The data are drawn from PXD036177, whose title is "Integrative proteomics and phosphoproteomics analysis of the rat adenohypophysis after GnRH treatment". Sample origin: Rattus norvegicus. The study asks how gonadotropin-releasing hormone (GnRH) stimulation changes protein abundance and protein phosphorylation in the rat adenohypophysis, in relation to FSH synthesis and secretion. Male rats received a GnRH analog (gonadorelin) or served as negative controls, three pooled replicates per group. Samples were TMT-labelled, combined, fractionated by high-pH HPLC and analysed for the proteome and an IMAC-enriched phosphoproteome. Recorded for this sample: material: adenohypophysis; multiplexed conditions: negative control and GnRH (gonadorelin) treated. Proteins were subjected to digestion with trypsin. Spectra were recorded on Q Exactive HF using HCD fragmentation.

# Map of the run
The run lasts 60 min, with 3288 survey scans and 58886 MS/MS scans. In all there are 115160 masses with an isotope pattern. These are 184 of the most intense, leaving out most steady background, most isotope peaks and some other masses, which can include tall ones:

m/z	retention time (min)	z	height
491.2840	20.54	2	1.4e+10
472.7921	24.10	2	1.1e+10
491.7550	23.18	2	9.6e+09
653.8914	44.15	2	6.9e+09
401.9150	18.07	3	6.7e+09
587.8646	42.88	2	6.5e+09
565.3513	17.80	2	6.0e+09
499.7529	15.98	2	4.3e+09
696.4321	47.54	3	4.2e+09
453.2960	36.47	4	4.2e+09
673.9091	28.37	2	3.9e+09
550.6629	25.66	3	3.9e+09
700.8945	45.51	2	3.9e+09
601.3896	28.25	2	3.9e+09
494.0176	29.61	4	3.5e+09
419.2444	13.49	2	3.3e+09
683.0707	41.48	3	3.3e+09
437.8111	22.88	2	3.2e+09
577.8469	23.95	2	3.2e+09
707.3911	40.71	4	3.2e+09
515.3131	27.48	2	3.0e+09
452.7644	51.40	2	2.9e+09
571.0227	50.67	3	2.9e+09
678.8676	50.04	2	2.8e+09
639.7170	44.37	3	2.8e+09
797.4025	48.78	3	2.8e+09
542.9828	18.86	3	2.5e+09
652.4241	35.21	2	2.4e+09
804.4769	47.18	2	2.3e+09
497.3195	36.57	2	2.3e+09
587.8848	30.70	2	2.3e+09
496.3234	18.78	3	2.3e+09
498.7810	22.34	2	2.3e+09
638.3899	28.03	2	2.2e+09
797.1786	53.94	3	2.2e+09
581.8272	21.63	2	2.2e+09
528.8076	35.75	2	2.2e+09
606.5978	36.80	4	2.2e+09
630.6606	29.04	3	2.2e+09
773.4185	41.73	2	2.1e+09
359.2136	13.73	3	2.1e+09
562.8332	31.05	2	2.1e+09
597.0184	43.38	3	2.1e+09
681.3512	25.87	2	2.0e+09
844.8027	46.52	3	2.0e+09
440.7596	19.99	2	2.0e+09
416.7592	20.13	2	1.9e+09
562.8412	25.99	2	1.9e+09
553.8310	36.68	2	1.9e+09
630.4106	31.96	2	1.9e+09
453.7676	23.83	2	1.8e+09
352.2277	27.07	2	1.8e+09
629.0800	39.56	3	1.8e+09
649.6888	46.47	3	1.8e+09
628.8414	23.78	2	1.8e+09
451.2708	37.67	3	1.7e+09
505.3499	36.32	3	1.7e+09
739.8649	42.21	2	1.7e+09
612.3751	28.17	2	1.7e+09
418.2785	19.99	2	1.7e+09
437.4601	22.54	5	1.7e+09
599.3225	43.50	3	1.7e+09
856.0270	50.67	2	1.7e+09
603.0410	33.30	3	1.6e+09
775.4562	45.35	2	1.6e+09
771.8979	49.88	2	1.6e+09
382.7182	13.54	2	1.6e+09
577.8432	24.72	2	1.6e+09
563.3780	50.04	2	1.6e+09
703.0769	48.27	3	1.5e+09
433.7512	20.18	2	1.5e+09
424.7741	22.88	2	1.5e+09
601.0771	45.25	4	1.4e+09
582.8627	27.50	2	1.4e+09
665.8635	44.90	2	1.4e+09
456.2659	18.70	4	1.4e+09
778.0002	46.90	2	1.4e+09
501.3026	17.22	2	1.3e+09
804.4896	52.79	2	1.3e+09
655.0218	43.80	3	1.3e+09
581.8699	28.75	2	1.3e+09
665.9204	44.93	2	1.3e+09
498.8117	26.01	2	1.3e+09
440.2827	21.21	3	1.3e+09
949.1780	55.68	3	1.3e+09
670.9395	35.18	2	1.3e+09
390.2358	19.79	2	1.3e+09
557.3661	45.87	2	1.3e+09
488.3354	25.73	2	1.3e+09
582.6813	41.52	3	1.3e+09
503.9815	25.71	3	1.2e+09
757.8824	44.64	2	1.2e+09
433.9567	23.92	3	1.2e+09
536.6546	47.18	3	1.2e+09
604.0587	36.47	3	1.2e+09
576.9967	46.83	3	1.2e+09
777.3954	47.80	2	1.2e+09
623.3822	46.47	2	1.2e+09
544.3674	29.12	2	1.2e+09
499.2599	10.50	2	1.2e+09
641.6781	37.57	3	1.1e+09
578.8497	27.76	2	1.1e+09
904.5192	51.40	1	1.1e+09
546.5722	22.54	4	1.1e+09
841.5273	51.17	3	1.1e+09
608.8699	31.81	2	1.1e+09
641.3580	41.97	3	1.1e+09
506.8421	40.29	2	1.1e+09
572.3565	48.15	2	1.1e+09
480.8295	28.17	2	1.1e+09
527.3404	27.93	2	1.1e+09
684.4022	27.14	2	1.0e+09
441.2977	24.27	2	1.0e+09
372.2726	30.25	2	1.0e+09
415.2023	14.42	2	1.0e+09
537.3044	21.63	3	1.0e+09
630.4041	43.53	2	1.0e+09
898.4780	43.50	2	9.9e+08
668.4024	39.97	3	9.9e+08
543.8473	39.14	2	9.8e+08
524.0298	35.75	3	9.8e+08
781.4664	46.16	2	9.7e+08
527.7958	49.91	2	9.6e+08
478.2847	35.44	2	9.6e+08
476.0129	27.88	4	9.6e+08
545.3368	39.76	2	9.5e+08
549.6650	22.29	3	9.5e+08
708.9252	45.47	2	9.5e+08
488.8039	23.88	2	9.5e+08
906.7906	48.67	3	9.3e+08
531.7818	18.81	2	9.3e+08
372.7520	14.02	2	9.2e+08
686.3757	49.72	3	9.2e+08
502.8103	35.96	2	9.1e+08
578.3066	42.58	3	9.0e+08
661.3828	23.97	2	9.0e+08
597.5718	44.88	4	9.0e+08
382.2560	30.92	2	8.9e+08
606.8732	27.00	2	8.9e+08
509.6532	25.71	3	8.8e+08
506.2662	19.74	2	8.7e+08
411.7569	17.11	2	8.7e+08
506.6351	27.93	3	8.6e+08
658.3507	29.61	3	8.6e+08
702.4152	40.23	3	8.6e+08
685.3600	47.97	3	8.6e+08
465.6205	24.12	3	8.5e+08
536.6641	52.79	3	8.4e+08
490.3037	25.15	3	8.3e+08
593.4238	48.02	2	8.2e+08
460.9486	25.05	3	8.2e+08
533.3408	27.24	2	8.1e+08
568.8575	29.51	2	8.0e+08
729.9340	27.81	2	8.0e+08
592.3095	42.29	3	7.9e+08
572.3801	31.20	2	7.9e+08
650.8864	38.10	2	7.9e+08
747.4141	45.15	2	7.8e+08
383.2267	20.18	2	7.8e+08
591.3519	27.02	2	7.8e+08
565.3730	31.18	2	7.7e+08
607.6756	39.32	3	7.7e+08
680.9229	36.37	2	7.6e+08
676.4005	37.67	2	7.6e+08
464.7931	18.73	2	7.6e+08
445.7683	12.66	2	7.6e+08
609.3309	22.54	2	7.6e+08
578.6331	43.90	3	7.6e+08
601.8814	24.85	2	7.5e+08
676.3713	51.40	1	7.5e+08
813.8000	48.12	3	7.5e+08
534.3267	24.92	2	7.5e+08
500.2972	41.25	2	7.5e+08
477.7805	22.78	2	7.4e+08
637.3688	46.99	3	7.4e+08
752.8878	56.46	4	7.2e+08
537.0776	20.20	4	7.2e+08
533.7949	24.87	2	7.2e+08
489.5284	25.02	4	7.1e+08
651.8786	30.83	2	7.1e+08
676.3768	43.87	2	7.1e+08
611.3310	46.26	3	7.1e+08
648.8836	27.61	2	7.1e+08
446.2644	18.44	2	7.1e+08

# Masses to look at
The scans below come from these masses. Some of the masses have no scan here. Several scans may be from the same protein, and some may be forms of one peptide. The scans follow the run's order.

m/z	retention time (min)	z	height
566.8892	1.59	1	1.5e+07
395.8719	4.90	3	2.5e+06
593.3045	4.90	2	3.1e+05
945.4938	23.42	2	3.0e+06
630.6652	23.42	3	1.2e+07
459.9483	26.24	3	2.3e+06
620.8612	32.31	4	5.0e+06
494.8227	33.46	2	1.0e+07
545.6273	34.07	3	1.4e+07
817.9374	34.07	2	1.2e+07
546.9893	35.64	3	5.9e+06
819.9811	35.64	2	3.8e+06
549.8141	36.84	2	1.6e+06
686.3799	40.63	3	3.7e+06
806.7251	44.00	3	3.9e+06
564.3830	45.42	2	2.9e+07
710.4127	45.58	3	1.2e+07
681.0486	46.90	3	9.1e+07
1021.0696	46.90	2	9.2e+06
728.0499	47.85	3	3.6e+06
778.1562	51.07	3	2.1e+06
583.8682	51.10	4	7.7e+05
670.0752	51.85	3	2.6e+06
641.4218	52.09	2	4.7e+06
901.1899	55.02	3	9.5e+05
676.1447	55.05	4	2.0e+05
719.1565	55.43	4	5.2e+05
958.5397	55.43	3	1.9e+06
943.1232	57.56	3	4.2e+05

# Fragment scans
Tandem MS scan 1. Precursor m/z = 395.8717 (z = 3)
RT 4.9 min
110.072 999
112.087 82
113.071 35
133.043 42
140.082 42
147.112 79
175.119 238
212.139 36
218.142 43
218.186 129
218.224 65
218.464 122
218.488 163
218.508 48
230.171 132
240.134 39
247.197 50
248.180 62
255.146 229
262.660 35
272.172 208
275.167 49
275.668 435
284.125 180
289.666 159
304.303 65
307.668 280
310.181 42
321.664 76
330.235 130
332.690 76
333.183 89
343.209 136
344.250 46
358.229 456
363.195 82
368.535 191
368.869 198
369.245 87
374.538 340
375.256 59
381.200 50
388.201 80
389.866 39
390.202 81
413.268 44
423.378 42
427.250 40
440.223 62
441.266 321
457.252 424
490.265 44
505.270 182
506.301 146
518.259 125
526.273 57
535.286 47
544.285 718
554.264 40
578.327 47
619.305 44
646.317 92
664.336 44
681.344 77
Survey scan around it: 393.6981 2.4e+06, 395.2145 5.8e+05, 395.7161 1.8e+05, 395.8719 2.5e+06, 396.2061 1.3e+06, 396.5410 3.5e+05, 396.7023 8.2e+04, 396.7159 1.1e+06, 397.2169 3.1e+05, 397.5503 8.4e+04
Annotated peaks: 110.072 imm H, 112.087 imm R-NH3, 175.119 y1, 230.171 tag ion, 255.146 y2-NH3, 272.172 y2, 321.664 b3 2+, 330.235 a1, 343.209 y3, 358.229 b1, 374.538 p-CH4SO 3+, 389.866 p-H2O 3+, 440.223 y4-NH3, 441.266 b2-CH4SO, 457.252 y4, 505.270 b2, 526.273 y5-H2O, 544.285 y5, 578.327 b3-CH4SO, 681.344 y6
Ranked matches: {"[TMT6plex]-QM[Oxidation]HSNAPR": "99%"}
Source protein: Pleckstrin homology domain interacting protein (Phip, F1M3B3)

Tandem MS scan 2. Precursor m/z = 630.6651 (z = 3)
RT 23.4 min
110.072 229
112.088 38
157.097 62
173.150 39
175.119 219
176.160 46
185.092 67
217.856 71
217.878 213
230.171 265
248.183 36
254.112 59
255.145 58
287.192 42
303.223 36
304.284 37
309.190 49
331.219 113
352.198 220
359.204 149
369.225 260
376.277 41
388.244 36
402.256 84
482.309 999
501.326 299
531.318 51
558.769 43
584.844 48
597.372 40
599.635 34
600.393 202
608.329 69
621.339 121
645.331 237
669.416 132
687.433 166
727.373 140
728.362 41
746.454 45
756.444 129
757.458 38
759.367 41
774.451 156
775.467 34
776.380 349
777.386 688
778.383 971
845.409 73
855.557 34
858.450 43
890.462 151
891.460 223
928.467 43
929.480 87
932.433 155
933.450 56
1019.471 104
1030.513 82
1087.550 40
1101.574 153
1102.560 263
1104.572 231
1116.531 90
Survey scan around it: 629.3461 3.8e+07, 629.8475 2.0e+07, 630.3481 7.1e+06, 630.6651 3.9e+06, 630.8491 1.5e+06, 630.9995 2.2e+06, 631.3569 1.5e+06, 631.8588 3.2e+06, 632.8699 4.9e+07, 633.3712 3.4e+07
Annotated peaks: 112.088 imm R-NH3, 175.119 y1, 230.171 tag ion, 359.204 y3, 388.244 b2, 501.326 b3, 558.769 y11 2+, 600.393 b4, 645.331 y6, 669.416 b5-H2O, 687.433 b5, 756.444 b6-H2O, 774.451 b6, 845.409 y8, 932.433 y9, 1019.471 y10, 1116.531 y11
Ranked matches: {"[TMT6plex]-ASLVSSPSSAEGTQPSR": "99%"}
Source protein: Ubiquilin-1 (Ubqln1, Q9JJP9)

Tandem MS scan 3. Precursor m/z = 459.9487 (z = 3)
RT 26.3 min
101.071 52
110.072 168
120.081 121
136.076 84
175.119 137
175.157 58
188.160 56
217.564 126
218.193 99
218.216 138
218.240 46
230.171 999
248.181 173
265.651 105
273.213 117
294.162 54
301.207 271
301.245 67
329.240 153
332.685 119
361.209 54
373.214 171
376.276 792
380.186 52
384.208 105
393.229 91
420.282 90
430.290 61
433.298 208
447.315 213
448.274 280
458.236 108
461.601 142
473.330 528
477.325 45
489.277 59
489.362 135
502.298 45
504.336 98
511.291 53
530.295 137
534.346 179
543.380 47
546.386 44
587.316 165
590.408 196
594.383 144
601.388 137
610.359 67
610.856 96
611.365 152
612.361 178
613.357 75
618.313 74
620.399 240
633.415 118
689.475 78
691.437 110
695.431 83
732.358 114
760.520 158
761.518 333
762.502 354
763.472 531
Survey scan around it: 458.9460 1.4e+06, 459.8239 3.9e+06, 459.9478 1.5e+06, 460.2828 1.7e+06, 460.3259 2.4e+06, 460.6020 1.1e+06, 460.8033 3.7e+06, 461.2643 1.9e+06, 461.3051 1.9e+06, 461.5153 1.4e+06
Annotated peaks: 120.081 imm F, 230.171 tag ion, 373.214 b4 2+, 376.276 y1, 489.362 y2, 546.386 y3, 633.415 y4
Ranked matches: {"[TMT6plex]-RPFDSGLK[TMT6plex]": "90%"}
Source protein: procollagen-proline 4-dioxygenase (P4ha2, A0A8I6ACJ4)

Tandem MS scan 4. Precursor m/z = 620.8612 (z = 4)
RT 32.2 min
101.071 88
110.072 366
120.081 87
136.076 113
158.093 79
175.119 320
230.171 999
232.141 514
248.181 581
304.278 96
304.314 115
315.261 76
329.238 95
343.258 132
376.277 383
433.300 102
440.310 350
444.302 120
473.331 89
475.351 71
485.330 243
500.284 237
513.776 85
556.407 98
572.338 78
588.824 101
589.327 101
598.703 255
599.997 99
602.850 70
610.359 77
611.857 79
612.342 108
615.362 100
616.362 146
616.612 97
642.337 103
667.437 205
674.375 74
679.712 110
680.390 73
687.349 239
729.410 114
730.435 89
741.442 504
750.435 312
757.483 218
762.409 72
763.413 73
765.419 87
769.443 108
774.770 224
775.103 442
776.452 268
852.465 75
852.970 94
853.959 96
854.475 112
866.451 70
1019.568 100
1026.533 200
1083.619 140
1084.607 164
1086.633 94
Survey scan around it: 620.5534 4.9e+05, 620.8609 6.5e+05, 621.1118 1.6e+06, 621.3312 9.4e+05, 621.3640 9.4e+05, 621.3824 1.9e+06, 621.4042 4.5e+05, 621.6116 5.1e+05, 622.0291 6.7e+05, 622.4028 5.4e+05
Annotated peaks: 101.071 imm Q, 158.093 y1-NH3, 175.119 y1, 230.171 tag ion, 232.141 y2, 444.302 b2, 500.284 b7 2+, 572.338 y9 2+, 598.703 b12 3+, 616.362 p-H2O 4+, 616.612 p-NH3 4+, 679.712 y17 3+, 687.349 y7, 729.410 b5, 741.442 y12 2+, 750.435 b17 3+, 769.443 b18 3+
Ranked matches: {"[TMT6plex]-TLPGMNRPIQVK[TMT6plex]PAASEGR": "90%"}
Source protein: CUGBP, Elav-like family member 6 (Celf6, A0A8I6GE07)

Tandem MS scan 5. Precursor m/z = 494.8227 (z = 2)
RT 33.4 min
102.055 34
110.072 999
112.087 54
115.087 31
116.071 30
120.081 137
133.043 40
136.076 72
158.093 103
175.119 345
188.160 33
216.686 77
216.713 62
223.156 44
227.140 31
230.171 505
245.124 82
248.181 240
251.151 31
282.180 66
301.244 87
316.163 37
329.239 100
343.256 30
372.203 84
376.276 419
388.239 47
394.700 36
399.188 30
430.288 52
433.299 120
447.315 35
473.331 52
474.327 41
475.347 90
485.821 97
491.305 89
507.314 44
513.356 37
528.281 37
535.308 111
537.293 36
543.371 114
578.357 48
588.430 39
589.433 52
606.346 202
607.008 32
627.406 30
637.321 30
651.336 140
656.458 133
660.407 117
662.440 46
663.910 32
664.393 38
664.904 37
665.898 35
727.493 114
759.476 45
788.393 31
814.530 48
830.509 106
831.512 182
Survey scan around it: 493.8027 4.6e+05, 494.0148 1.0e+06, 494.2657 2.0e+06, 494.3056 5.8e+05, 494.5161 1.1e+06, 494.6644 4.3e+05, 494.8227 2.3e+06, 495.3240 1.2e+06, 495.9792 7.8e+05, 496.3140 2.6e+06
Annotated peaks: 112.087 imm R-NH3, 158.093 y1-NH3, 175.119 y1, 230.171 tag ion, 245.124 y2-NH3, 301.244 a1, 316.163 y3-NH3, 329.239 b1, 430.288 b2, 485.821 p-H2O 2+, 543.371 b3, 656.458 b4, 660.407 y6, 727.493 b5, 814.530 b6
Ranked matches: {"[TMT6plex]-VTLLASR": "99%"}
Source protein: Bardet-Biedl syndrome 9 (Bbs9, A0A1B0GWY0)
Probably co-isolated: [TMT6plex]-GTFAHLSELHC[Carbamidomethyl]DK[TMT6plex], 4+, precursor 494.01. Ions: 376.276 y1, 388.239 b2, 491.305 y2, 535.308 b3, 606.346 b4, 651.336 y3, 788.393 y4

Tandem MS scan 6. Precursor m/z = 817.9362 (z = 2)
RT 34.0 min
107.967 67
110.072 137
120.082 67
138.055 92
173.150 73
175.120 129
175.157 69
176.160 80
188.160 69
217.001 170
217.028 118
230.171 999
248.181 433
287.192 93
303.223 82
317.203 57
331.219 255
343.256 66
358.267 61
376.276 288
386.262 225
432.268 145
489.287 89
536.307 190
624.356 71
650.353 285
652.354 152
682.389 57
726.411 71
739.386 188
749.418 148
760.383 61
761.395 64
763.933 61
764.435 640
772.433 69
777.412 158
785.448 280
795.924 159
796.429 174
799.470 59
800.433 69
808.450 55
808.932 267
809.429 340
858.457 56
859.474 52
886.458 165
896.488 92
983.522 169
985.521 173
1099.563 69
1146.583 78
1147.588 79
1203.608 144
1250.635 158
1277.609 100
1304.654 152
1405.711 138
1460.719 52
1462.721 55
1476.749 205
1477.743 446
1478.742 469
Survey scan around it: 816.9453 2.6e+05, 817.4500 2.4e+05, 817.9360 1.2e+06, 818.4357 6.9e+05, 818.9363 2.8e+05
Annotated peaks: 120.082 imm F, 230.171 tag ion, 303.223 a1, 331.219 b1, 358.267 y1-H2O, 376.276 y1, 432.268 b2, 489.287 b3, 536.307 y2, 624.356 a4, 650.353 y3, 652.354 b4, 739.386 b5, 749.418 y4, 808.932 p-H2O 2+, 809.429 p-NH3 2+, 858.457 a6, 886.458 b6, 896.488 y5, 983.522 y6, 985.521 b7, 1099.563 b8, 1146.583 y7, 1147.588 y7 13C, 1203.608 y8, 1304.654 y9
Ranked matches: {"[TMT6plex]-TTGYSFVNC[Carbamidomethyl]K[TMT6plex]": "99%"}
Source protein: Elongation factor Ts, mitochondrial (Tsfm, Q9QYU2)

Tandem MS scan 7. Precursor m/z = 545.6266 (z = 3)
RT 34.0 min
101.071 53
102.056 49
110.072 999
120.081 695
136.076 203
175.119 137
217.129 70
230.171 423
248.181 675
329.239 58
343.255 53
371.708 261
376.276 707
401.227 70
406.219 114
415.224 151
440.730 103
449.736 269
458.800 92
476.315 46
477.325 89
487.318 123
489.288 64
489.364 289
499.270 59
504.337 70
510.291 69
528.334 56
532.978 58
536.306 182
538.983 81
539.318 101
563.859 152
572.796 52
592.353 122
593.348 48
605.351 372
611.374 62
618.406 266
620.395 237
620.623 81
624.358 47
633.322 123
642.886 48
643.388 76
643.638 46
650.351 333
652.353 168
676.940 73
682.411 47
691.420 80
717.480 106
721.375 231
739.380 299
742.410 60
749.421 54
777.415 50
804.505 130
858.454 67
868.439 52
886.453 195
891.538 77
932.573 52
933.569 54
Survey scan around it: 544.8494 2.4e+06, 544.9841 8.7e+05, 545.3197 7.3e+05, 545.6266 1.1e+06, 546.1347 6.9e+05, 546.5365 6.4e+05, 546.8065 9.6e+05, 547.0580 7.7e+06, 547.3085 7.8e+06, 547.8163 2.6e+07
Same neutral mass as scan 6, in a different charge state and at about the same time. Shared peaks include that scan's b3, b4, b5, b6, y1, y2, y3 and y4.
Annotated peaks: 120.081 imm F, 136.076 imm Y, 230.171 tag ion, 376.276 y1, 489.288 b3, 536.306 y2, 624.358 a4, 633.322 y3-NH3, 650.351 y3, 652.353 b4, 721.375 b5-H2O, 739.380 b5, 749.421 y4, 858.454 a6, 868.439 b6-H2O, 886.453 b6
Ranked matches: {"[TMT6plex]-TTGYSFVNC[Carbamidomethyl]K[TMT6plex]": "99%"}
Source protein: Elongation factor Ts, mitochondrial (Tsfm, Q9QYU2)

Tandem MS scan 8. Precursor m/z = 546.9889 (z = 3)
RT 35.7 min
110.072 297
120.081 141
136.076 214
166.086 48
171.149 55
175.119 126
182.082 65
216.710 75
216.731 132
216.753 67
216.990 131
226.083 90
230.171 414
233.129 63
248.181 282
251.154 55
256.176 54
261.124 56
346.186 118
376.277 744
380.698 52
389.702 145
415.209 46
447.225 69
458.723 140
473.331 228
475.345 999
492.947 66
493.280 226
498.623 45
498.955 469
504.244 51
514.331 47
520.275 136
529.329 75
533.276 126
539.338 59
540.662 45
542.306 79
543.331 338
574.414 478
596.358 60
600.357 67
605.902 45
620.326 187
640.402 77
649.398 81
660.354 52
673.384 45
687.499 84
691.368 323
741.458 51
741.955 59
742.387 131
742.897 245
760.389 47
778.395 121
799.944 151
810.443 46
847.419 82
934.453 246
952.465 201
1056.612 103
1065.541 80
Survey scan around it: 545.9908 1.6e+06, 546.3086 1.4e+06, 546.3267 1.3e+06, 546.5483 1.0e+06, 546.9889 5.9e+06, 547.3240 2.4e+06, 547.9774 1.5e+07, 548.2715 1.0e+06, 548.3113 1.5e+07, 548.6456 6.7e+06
Annotated peaks: 230.171 tag ion, 376.277 y1, 475.345 y2, 574.414 y3, 620.326 b4, 687.499 y4, 691.368 b5, 760.389 b6-H2O, 778.395 b6, 847.419 b7-H2O, 934.453 b8-H2O, 952.465 b8, 1065.541 b9
Ranked matches: {"[TMT6plex]-TMTGASSSLVVK[TMT6plex]": "99%"}
Source protein: CUGBP, Elav-like family member 6 (Celf6, A0A8I6GE07)

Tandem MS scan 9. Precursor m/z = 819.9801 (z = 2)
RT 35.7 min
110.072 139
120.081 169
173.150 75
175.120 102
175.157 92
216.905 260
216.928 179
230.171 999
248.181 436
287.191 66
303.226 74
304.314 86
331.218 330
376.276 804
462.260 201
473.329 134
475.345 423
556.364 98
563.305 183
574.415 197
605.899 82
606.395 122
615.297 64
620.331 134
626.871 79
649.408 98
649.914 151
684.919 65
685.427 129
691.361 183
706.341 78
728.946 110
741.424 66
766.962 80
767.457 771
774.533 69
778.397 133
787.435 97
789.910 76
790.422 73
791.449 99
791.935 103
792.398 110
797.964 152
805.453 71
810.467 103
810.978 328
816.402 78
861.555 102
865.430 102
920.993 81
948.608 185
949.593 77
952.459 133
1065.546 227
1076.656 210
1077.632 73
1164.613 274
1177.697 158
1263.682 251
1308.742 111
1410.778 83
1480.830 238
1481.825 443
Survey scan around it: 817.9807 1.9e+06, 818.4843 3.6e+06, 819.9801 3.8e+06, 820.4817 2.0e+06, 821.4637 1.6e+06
The same neutral mass as scan 8, at another charge and at about the same time. Recurring here: scan 8's b4, b5, b6, b8, b9, y1, y2 and y3.
Annotated peaks: 230.171 tag ion, 303.226 a1, 331.218 b1, 376.276 y1, 462.260 b2, 475.345 y2, 563.305 b3, 574.415 y3, 620.331 b4, 691.361 b5, 774.533 y5, 778.397 b6, 810.978 p-H2O 2+, 861.555 y6, 865.430 b7, 948.608 y7, 952.459 b8, 1065.546 b9, 1076.656 y9, 1164.613 b10, 1177.697 y10, 1263.682 b11, 1308.742 y11
Ranked matches: {"[TMT6plex]-TMTGASSSLVVK[TMT6plex]": "99%"}
Source protein: CUGBP, Elav-like family member 6 (Celf6, A0A8I6GE07)

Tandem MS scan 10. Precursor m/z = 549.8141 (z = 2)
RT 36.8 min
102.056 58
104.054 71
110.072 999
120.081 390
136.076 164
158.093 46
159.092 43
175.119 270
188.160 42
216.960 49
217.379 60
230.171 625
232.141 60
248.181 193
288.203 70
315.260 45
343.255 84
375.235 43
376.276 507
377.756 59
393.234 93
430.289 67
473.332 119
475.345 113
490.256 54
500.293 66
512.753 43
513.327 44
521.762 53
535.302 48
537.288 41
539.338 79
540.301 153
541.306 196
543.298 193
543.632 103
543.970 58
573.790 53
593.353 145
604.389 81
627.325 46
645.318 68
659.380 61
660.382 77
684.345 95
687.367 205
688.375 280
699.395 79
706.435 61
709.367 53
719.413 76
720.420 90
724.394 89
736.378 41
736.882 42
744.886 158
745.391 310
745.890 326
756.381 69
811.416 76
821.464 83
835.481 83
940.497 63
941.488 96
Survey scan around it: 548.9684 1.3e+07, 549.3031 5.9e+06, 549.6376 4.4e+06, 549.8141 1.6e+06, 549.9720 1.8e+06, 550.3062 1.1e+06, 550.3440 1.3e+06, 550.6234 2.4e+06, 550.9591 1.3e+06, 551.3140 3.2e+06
Annotated peaks: 104.054 imm M, 136.076 imm Y, 158.093 y1-NH3, 175.119 y1, 230.171 tag ion, 288.203 y2, 315.260 a1, 343.255 b1, 375.235 y3, 541.306 p-NH3 2+, 593.353 b3, 724.394 b4, 756.381 y6, 811.416 b5
Ranked matches: {"[TMT6plex]-IYSMSLR": "95%"}
Source protein: Pleckstrin homology domain interacting protein (Phip, F1M3B3)

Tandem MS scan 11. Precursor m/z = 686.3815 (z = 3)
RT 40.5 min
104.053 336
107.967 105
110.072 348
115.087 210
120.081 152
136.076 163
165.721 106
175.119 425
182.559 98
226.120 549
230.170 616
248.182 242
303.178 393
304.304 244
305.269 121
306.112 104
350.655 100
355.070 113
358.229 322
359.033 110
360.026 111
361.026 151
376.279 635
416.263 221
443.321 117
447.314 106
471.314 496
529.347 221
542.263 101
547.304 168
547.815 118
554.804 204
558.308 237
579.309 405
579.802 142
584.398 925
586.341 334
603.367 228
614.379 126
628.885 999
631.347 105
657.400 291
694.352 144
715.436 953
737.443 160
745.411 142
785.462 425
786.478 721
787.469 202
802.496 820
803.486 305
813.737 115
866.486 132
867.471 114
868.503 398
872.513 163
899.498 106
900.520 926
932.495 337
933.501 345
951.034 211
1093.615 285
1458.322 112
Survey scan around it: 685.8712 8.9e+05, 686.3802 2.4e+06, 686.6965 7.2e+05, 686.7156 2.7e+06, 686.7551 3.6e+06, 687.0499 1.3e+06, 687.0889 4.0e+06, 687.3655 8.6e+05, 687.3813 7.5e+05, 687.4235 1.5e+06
Annotated peaks: 104.053 imm M, 175.119 y1, 226.120 internal PQ, 230.170 tag ion, 303.178 y2, 358.229 b1, 416.263 y3, 443.321 a2, 471.314 b2, 529.347 y4, 579.309 y9 2+, 584.398 b3, 657.400 y5, 715.436 b4, 785.462 y6, 786.478 b5, 868.503 y7-CH4SO, 900.520 b6, 932.495 y7, 933.501 y7 13C, 1093.615 y9-CH4SO
Ranked matches: {"[TMT6plex]-QLIMANPQM[Oxidation]QQLIQR": "99%"}
Source protein: Ubiquilin-1 (Ubqln1, Q9JJP9)

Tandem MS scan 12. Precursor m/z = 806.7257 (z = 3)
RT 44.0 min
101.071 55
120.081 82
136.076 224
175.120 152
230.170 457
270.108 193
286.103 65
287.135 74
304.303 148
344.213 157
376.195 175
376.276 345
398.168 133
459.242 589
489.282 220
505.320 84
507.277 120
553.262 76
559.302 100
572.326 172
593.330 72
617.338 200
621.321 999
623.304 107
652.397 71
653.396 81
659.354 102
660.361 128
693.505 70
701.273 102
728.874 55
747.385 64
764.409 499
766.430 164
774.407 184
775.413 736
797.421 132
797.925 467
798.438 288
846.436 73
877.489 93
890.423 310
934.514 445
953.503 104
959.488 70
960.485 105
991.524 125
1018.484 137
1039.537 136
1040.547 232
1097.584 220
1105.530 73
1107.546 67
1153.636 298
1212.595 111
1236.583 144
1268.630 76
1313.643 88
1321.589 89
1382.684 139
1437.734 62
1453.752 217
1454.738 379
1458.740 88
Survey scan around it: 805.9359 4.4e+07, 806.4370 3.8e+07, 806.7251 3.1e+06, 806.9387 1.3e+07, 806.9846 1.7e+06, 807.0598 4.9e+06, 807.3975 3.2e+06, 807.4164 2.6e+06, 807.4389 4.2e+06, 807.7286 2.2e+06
Annotated peaks: 101.071 imm Q, 120.081 imm F, 136.076 imm Y, 175.120 y1, 230.170 tag ion, 270.108 internal PGD, 344.213 b1, 376.195 y3, 398.168 internal PGDQ, 459.242 y8-NH3 2+, 489.282 y4, 507.277 b2, 593.330 a3, 617.338 y5, 621.321 b3, 747.385 y6-NH3, 764.409 y6, 877.489 y7, 890.423 b6, 934.514 y8, 1018.484 b7, 1097.584 y9, 1212.595 y10, 1313.643 y11, 1321.589 b10, 1382.684 y12-H2O
Ranked matches: {"[TMT6plex]-NYNPGDQSTDYGIFQINSR": "99%"}
Source protein: Lysozyme C-1 (Lyz1, P00697)

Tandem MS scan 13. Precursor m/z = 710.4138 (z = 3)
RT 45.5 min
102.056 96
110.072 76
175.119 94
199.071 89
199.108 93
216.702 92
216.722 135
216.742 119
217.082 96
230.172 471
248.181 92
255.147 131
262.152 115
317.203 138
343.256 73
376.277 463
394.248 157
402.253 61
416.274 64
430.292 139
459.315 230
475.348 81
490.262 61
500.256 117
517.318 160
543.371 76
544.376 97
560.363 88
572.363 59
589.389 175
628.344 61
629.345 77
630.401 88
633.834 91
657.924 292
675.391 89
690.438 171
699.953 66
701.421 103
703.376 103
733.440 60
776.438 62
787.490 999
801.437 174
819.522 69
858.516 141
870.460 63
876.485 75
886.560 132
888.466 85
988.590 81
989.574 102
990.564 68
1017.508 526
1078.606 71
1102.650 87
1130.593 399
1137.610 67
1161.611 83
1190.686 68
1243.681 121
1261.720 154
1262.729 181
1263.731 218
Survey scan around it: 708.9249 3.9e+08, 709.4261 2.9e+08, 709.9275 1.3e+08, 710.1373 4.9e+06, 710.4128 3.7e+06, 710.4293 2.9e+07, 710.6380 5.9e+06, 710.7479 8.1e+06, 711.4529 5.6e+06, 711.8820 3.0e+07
Annotated peaks: 102.056 imm E, 230.172 tag ion, 376.277 y1, 394.248 y5 2+, 475.348 y2, 572.363 y3-NH3, 589.389 y3, 690.438 y4, 787.490 y5, 801.437 b5, 870.460 b6-H2O, 886.560 y6, 888.466 b6, 1017.508 b7, 1130.593 b8, 1243.681 b9
Ranked matches: {"[TMT6plex]-TQNLDSELIVPTNVK[TMT6plex]": "99%"}
Source protein: Pleckstrin homology domain interacting protein (Phip, F1M3B3)

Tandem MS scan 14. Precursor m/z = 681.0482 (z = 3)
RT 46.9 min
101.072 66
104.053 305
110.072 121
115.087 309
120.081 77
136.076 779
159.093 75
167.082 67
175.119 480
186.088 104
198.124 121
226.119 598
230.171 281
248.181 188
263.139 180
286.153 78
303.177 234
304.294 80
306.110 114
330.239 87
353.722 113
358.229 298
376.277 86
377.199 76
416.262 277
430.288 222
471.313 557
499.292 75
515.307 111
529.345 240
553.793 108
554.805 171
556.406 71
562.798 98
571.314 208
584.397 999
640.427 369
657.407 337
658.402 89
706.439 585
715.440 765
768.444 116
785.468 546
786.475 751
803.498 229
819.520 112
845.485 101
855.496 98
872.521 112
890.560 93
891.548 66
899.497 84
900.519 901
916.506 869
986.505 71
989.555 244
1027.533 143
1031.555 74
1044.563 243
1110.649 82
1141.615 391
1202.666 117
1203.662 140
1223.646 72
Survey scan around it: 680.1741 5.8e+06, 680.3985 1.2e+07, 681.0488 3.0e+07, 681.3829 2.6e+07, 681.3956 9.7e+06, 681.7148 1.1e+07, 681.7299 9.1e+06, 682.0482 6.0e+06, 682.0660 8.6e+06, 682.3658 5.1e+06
Against scan 11, this peptide measures about 16.00 Da lighter. Recurring here: that scan's b5, b6, y1, y2, y3, y4, y5 and y6. Moved by the same mass, divided by the ion's charge: that scan's y7 to 916.506, y9 2+ to 571.314.
Annotated peaks: 101.072 imm Q, 104.053 imm M, 175.119 y1, 186.088 internal AN, 198.124 internal PQ-CO, 226.119 internal PQ, 230.171 tag ion, 286.153 y2-NH3, 303.177 y2, 330.239 a1, 358.229 b1, 416.262 y3, 471.313 b2, 529.345 y4, 556.406 a3, 562.798 y9-NH3 2+, 571.314 y9 2+, 584.397 b3, 657.407 y5, 715.440 b4, 768.444 y6-NH3, 785.468 y6, 786.475 b5, 872.521 a6, 900.519 b6, 916.506 y7, 1027.533 y8-NH3, 1044.563 y8, 1141.615 y9
Ranked matches: {"[TMT6plex]-QLIMANPQMQQLIQR": "99%"}
Source protein: Ubiquilin-1 (Ubqln1, Q9JJP9)

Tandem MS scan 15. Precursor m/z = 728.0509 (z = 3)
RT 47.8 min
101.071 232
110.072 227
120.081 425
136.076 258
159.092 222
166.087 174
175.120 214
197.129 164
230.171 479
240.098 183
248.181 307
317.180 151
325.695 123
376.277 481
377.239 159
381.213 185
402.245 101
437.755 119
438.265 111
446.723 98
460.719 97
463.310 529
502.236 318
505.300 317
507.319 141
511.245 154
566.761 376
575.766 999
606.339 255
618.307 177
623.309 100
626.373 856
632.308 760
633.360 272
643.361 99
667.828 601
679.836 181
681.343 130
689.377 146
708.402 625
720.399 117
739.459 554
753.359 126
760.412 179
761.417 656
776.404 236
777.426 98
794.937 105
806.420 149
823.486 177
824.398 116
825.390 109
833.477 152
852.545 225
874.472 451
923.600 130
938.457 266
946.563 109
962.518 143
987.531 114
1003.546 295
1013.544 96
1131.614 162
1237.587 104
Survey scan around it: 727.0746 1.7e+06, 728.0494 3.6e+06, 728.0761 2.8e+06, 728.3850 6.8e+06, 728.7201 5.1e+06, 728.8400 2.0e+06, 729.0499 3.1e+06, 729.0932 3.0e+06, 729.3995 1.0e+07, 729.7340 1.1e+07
Annotated peaks: 101.071 imm Q, 120.081 imm F, 175.120 y1, 230.171 tag ion, 377.239 b1, 402.245 y3, 505.300 b2, 606.339 y5, 633.360 b3, 689.377 y6-CH4SO, 760.412 y7-CH4SO, 761.417 b4, 824.398 y7, 938.457 y8, 1003.546 b6, 1131.614 b7
Ranked matches: {"[TMT6plex]-FQQQLEQLNAM[Oxidation]GFLNR": "99%"}
Source protein: a variant or close relative of Ubiquilin-1 (Ubqln1, Q9JJP9)

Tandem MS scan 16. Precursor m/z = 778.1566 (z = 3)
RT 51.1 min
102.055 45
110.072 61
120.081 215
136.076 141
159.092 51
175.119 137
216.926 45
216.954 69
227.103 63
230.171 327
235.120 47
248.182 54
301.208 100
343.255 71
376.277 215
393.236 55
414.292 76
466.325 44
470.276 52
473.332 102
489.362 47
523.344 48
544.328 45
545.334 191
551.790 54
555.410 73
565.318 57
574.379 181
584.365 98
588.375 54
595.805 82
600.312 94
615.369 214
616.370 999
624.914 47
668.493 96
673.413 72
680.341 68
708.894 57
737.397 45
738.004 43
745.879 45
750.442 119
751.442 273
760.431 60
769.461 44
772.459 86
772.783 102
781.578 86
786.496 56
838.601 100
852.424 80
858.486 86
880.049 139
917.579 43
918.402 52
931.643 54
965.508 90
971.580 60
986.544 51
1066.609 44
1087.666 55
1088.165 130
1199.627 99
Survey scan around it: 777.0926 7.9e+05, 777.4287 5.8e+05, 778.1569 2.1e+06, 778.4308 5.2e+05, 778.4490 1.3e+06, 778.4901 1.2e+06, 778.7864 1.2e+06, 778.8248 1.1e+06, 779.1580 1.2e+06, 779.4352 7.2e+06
Annotated peaks: 102.055 imm E, 120.081 imm F, 230.171 tag ion, 301.208 b1, 376.277 y1, 466.325 y4 2+, 574.379 y3, 624.914 y7 2+, 738.004 y9 2+, 858.486 b6, 880.049 b12 2+, 931.643 y4, 971.580 b7
Ranked matches: {"[TMT6plex]-AVSELELLGFIK[TMT6plex]PTK[TMT6plex]": "99%"}
Source protein: Origin recognition complex subunit 3 (Orc3, Q4R180)

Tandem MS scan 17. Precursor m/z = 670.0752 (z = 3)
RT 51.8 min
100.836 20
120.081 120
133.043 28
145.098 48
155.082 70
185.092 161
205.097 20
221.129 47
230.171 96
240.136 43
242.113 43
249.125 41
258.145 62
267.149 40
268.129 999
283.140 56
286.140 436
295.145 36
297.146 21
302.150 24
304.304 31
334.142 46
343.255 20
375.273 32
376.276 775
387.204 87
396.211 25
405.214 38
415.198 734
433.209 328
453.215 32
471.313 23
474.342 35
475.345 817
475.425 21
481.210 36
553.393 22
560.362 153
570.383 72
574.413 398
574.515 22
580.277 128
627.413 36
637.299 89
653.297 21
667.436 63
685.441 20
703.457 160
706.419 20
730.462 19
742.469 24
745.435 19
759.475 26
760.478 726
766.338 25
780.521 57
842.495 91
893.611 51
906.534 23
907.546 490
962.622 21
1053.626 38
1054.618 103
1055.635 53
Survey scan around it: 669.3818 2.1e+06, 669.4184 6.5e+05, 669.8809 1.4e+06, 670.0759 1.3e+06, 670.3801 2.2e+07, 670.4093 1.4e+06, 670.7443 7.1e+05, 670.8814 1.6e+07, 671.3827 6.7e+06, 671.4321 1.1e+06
Annotated peaks: 133.043 imm C(cam), 230.171 tag ion, 343.255 b1, 376.276 y1, 553.393 b3, 560.362 y3, 667.436 b4, 745.435 y5, 780.521 b5, 842.495 y6, 893.611 b6, 1053.626 b7
Ranked matches: {"[TMT6plex]-LPLNLIC[Carbamidomethyl]LPGQPSK[TMT6plex]": "99%"}
Source protein: Bardet-Biedl syndrome 9 (Bbs9, A0A1B0GWY0)

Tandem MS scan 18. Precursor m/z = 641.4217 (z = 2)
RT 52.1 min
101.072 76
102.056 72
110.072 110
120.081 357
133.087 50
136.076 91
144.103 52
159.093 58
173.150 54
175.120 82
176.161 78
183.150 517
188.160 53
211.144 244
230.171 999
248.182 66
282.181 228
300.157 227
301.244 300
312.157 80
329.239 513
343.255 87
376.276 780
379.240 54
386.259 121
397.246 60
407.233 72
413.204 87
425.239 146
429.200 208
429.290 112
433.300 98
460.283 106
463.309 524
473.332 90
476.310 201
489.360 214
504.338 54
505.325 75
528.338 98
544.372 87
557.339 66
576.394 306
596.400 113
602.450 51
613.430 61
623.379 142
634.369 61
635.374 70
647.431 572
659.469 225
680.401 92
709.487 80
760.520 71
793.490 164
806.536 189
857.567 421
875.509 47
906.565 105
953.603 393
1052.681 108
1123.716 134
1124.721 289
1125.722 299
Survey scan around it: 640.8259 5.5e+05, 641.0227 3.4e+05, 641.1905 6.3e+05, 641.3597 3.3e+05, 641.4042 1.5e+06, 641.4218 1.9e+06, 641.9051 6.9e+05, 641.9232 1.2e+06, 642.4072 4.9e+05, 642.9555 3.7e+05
Annotated peaks: 120.081 imm F, 230.171 tag ion, 301.244 a1, 329.239 b1, 376.276 y1, 476.310 b2, 489.360 y2, 602.450 y3, 623.379 b3, 659.469 y4, 680.401 b4, 793.490 b5, 806.536 y5, 906.565 b6, 953.603 y6
Ranked matches: {"[TMT6plex]-VFFGLLK[TMT6plex]": "99%"}
Source protein: Transcription initiation factor TFIID subunit 5 (Taf5, A6JHP4)

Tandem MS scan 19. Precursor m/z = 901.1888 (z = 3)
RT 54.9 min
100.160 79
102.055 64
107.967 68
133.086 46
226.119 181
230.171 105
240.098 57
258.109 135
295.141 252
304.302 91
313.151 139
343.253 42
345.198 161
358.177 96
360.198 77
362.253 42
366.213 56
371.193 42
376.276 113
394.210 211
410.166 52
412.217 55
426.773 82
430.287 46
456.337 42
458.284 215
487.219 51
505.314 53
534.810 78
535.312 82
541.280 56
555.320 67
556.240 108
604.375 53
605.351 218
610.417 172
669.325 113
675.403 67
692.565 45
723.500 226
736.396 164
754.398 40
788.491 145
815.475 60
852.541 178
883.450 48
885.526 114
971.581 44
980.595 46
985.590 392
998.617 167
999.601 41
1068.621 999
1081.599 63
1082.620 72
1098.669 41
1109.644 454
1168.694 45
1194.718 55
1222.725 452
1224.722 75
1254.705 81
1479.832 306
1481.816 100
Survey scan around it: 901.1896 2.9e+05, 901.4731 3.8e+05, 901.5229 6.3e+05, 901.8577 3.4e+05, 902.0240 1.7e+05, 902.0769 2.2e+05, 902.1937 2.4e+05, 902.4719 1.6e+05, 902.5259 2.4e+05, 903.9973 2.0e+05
Annotated peaks: 102.055 imm E, 230.171 tag ion, 295.141 internal PQS-H2O, 313.151 internal PQS, 343.253 b1, 360.198 y4, 371.193 internal LEQ, 412.217 internal PQSV, 534.810 y11 2+, 535.312 y11 2+ 13C, 610.417 b4, 723.500 b5, 815.475 y8, 852.541 b6, 971.581 y10, 980.595 b7, 1068.621 y11, 1109.644 b8, 1222.725 b9, 1254.705 y13, 1479.832 y15
Ranked matches: {"[TMT6plex]-LGPLLEQEIPQSVPGVQTLLGAGR": "99%"}
Source protein: Pleckstrin homology domain interacting protein (Phip, F1M3B3)

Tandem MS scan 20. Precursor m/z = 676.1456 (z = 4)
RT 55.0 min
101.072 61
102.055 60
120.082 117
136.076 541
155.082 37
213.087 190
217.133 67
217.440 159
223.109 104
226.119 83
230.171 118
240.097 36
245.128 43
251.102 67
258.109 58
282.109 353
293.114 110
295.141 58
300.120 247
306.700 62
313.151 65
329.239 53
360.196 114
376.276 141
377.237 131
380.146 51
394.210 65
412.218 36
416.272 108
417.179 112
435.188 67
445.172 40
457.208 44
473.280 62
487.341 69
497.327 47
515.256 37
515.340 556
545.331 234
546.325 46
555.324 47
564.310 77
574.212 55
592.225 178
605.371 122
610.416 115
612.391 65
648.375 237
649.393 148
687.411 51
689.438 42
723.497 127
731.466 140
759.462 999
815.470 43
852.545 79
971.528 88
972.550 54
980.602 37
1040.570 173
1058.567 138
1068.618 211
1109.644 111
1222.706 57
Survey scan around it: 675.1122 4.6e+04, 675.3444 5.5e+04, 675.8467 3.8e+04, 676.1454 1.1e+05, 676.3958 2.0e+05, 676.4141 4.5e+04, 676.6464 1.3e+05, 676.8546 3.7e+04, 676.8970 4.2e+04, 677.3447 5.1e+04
The same neutral mass as scan 19, in a different charge state and at about the same time. Shared peaks include scan 19's b5, b6, b7, b8, b9, y4, y8 and y11.
Annotated peaks: 101.072 imm Q, 102.055 imm E, 230.171 tag ion, 360.196 y4, 473.280 y5, 497.327 b3, 610.416 b4, 687.411 y7, 723.497 b5, 815.470 y8, 852.545 b6, 980.602 b7, 1068.618 y11, 1109.644 b8, 1222.706 b9
Ranked matches: {"[TMT6plex]-LGPLLEQEIPQSVPGVQTLLGAGR": "90%"}
Source protein: Pleckstrin homology domain interacting protein (Phip, F1M3B3)

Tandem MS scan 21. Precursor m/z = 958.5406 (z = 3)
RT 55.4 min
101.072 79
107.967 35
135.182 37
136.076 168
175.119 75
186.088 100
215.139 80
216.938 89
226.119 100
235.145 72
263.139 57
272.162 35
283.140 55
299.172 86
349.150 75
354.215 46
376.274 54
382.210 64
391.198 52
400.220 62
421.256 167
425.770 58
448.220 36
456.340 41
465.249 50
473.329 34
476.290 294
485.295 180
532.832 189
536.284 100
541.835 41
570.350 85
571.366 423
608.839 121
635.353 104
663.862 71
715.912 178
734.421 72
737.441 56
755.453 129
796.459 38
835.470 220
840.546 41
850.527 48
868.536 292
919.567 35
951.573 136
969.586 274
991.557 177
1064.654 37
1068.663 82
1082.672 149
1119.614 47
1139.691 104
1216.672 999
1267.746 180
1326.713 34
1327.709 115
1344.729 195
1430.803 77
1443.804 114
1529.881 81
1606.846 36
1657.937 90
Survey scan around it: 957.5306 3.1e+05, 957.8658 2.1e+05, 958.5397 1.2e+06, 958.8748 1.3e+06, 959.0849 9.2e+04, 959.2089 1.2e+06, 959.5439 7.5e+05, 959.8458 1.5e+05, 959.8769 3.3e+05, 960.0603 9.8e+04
Annotated peaks: 101.072 imm Q, 136.076 imm Y, 175.119 y1, 186.088 internal GQ, 215.139 internal IT, 226.119 internal QP, 235.145 internal YV-CO, 263.139 internal YV, 272.162 internal TLG, 283.140 internal PQG, 299.172 internal LGQ, 349.150 internal GQY, 382.210 internal PQGV, 391.198 internal QYV, 400.220 internal TLGQ, 421.256 y3, 448.220 internal GQYV, 456.340 b2, 536.284 y4, 571.366 b3, 608.839 y11 2+, 635.353 y5, 663.862 y12-H2O 2+, 734.421 y6, 737.441 b5-H2O, 755.453 b5, 835.470 y7, 840.546 a6, 850.527 b6-H2O, 868.536 b6, 951.573 b7-H2O, 969.586 b7, 991.557 y9, 1064.654 b8-H2O, 1082.672 b8, 1119.614 y10, 1139.691 b9, 1216.672 y11, 1267.746 b10, 1326.713 y12-H2O, 1327.709 y12-NH3, 1344.729 y12, 1430.803 b11, 1443.804 y13, 1529.881 b12, 1657.937 b13
Ranked matches: {"[TMT6plex]-LLDPSITLGQYVQPQGVTVVDFVR": "99%"}
Source protein: Elongation factor Ts, mitochondrial (Tsfm, Q9QYU2)

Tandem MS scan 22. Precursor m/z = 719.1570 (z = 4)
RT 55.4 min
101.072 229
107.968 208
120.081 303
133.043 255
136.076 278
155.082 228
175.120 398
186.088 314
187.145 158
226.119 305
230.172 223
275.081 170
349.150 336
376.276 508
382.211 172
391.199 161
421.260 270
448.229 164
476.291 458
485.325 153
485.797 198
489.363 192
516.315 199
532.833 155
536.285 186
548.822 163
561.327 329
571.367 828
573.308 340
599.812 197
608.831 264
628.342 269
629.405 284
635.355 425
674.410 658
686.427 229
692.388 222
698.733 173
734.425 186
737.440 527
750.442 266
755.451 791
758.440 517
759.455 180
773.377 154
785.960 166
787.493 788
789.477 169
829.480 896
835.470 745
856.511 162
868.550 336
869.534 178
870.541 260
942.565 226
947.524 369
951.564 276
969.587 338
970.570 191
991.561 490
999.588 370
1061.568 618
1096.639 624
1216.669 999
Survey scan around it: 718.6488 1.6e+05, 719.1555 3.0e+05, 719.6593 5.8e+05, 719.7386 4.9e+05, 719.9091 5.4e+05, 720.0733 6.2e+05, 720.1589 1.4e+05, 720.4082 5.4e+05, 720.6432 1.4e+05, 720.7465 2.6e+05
Same neutral mass as scan 21, at another charge and at about the same time. The peaks in common include scan 21's y3, y4, y5, y6, y7, y9, y11 and y11 2+.
Annotated peaks: 101.072 imm Q, 120.081 imm F, 136.076 imm Y, 175.120 y1, 230.172 tag ion, 349.150 internal GQY, 382.211 internal PQGV, 391.199 internal QYV, 421.260 y3, 536.285 y4, 571.367 b3, 608.831 y11 2+, 635.355 y5, 734.425 y6, 737.440 b5-H2O, 755.451 b5, 835.470 y7, 868.550 b6, 951.564 b7-H2O, 969.587 b7, 991.561 y9, 1216.669 y11
Ranked matches: {"[TMT6plex]-LLDPSITLGQYVQPQGVTVVDFVR": "99%"}
Source protein: Elongation factor Ts, mitochondrial (Tsfm, Q9QYU2)

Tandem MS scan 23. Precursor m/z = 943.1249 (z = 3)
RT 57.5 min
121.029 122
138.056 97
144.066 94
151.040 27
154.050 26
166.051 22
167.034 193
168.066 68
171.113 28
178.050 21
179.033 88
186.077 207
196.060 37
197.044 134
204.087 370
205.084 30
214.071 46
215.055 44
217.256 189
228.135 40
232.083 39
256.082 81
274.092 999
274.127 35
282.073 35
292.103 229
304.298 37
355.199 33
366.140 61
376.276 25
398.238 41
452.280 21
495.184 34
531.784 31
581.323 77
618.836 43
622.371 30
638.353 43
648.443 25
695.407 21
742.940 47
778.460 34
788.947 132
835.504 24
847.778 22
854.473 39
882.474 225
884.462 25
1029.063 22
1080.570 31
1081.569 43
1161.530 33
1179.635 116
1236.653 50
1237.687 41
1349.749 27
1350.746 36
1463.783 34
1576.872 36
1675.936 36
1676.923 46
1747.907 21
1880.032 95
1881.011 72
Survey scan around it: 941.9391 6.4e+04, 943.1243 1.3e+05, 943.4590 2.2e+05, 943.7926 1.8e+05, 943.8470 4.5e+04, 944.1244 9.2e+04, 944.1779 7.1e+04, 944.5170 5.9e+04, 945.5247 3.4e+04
Annotated peaks: 138.056 ox HexNAc fragment, 144.066 ox HexNAc fragment, 168.066 ox HexNAc-2H2O, 171.113 internal GL, 186.077 ox HexNAc-H2O, 204.087 ox HexNAc, 205.084 y2, 228.135 internal LN, 274.092 ox NeuAc-H2O, 292.103 ox NeuAc, 355.199 internal PTVG, 366.140 ox HexHexNAc, 398.238 internal GLNL, 581.323 b3, 638.353 b4, 854.473 a6, 882.474 b6, 884.462 y9-NH3, 1080.570 b8, 1179.635 b9, 1236.653 b10, 1349.749 b11, 1350.746 b11 13C, 1463.783 b12, 1576.872 b13, 1675.936 b14, 1880.032 Y0
Ranked matches: {"[TMT6plex]-GFFGPFPT[Glycan:O-HexNAc1Hex1NeuAc2]VGLNLVAD": "90%"}
Source protein: Regulated endocrine-specific protein 18 (Resp18, P47940)

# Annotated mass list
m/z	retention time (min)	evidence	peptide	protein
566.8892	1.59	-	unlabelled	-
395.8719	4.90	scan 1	[TMT6plex]-QM[Oxidation]HSNAPR	Phip
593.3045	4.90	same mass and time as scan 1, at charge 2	[TMT6plex]-QM[Oxidation]HSNAPR	Phip
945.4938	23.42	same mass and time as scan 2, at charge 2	[TMT6plex]-ASLVSSPSSAEGTQPSR	Ubqln1
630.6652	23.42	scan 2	[TMT6plex]-ASLVSSPSSAEGTQPSR	Ubqln1
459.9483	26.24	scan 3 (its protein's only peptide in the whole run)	[TMT6plex]-RPFDSGLK[TMT6plex]	P4ha2 (rests on one peptide)
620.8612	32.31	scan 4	[TMT6plex]-TLPGMNRPIQVK[TMT6plex]PAASEGR	Celf6
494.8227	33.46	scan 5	[TMT6plex]-VTLLASR	Bbs9
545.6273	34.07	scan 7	[TMT6plex]-TTGYSFVNC[Carbamidomethyl]K[TMT6plex]	Tsfm
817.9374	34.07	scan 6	[TMT6plex]-TTGYSFVNC[Carbamidomethyl]K[TMT6plex]	Tsfm
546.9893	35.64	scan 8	[TMT6plex]-TMTGASSSLVVK[TMT6plex]	Celf6
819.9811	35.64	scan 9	[TMT6plex]-TMTGASSSLVVK[TMT6plex]	Celf6
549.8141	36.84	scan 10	[TMT6plex]-IYSMSLR	Phip
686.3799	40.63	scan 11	[TMT6plex]-QLIMANPQM[Oxidation]QQLIQR	Ubqln1
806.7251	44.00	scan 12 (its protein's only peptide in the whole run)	[TMT6plex]-NYNPGDQSTDYGIFQINSR	Lyz1 (rests on one peptide)
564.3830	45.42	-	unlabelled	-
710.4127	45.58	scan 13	[TMT6plex]-TQNLDSELIVPTNVK[TMT6plex]	Phip
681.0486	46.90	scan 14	[TMT6plex]-QLIMANPQMQQLIQR	Ubqln1
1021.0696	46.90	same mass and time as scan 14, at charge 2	[TMT6plex]-QLIMANPQMQQLIQR	Ubqln1
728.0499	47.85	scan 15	[TMT6plex]-FQQQLEQLNAM[Oxidation]GFLNR	a variant or close relative of Ubqln1
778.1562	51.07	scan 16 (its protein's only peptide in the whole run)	[TMT6plex]-AVSELELLGFIK[TMT6plex]PTK[TMT6plex]	Orc3 (rests on one peptide)
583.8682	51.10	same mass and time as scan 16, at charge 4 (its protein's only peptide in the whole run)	[TMT6plex]-AVSELELLGFIK[TMT6plex]PTK[TMT6plex]	Orc3 (rests on one peptide)
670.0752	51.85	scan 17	[TMT6plex]-LPLNLIC[Carbamidomethyl]LPGQPSK[TMT6plex]	Bbs9
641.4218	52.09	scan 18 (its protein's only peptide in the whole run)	[TMT6plex]-VFFGLLK[TMT6plex]	Taf5 (rests on one peptide)
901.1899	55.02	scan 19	[TMT6plex]-LGPLLEQEIPQSVPGVQTLLGAGR	Phip
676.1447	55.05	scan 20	[TMT6plex]-LGPLLEQEIPQSVPGVQTLLGAGR	Phip
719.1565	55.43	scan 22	[TMT6plex]-LLDPSITLGQYVQPQGVTVVDFVR	Tsfm
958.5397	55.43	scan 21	[TMT6plex]-LLDPSITLGQYVQPQGVTVVDFVR	Tsfm
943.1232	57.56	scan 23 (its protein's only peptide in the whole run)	[TMT6plex]-GFFGPFPT[Glycan:O-HexNAc1Hex1NeuAc2]VGLNLVAD	Resp18 (rests on one peptide)

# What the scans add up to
- Scans 1, 10, 13, 19 and 20: 4 peptides of Pleckstrin homology domain interacting protein (Phip, F1M3B3). These scans cover residues 82-105, 700-707, 1411-1417 and 1731-1745 of its 1830 residues.
- Scans 2, 11, 14 and 15: 3 peptides of Ubiquilin-1 (Ubqln1, Q9JJP9) or of its close relatives.
- Scans 4, 8 and 9: 2 peptides of CUGBP, Elav-like family member 6 (Celf6, A0A8I6GE07). These scans cover residues 112-130 and 199-210 of its 481 residues.
- Scans 5 and 17: 2 peptides of Bardet-Biedl syndrome 9 (Bbs9, A0A1B0GWY0). These scans cover residues 561-574 and 620-626 of its 918 residues.
- Scans 6, 7, 21 and 22: 2 peptides of Elongation factor Ts, mitochondrial (Tsfm, Q9QYU2). These scans cover residues 55-64 and 288-311 of its 324 residues.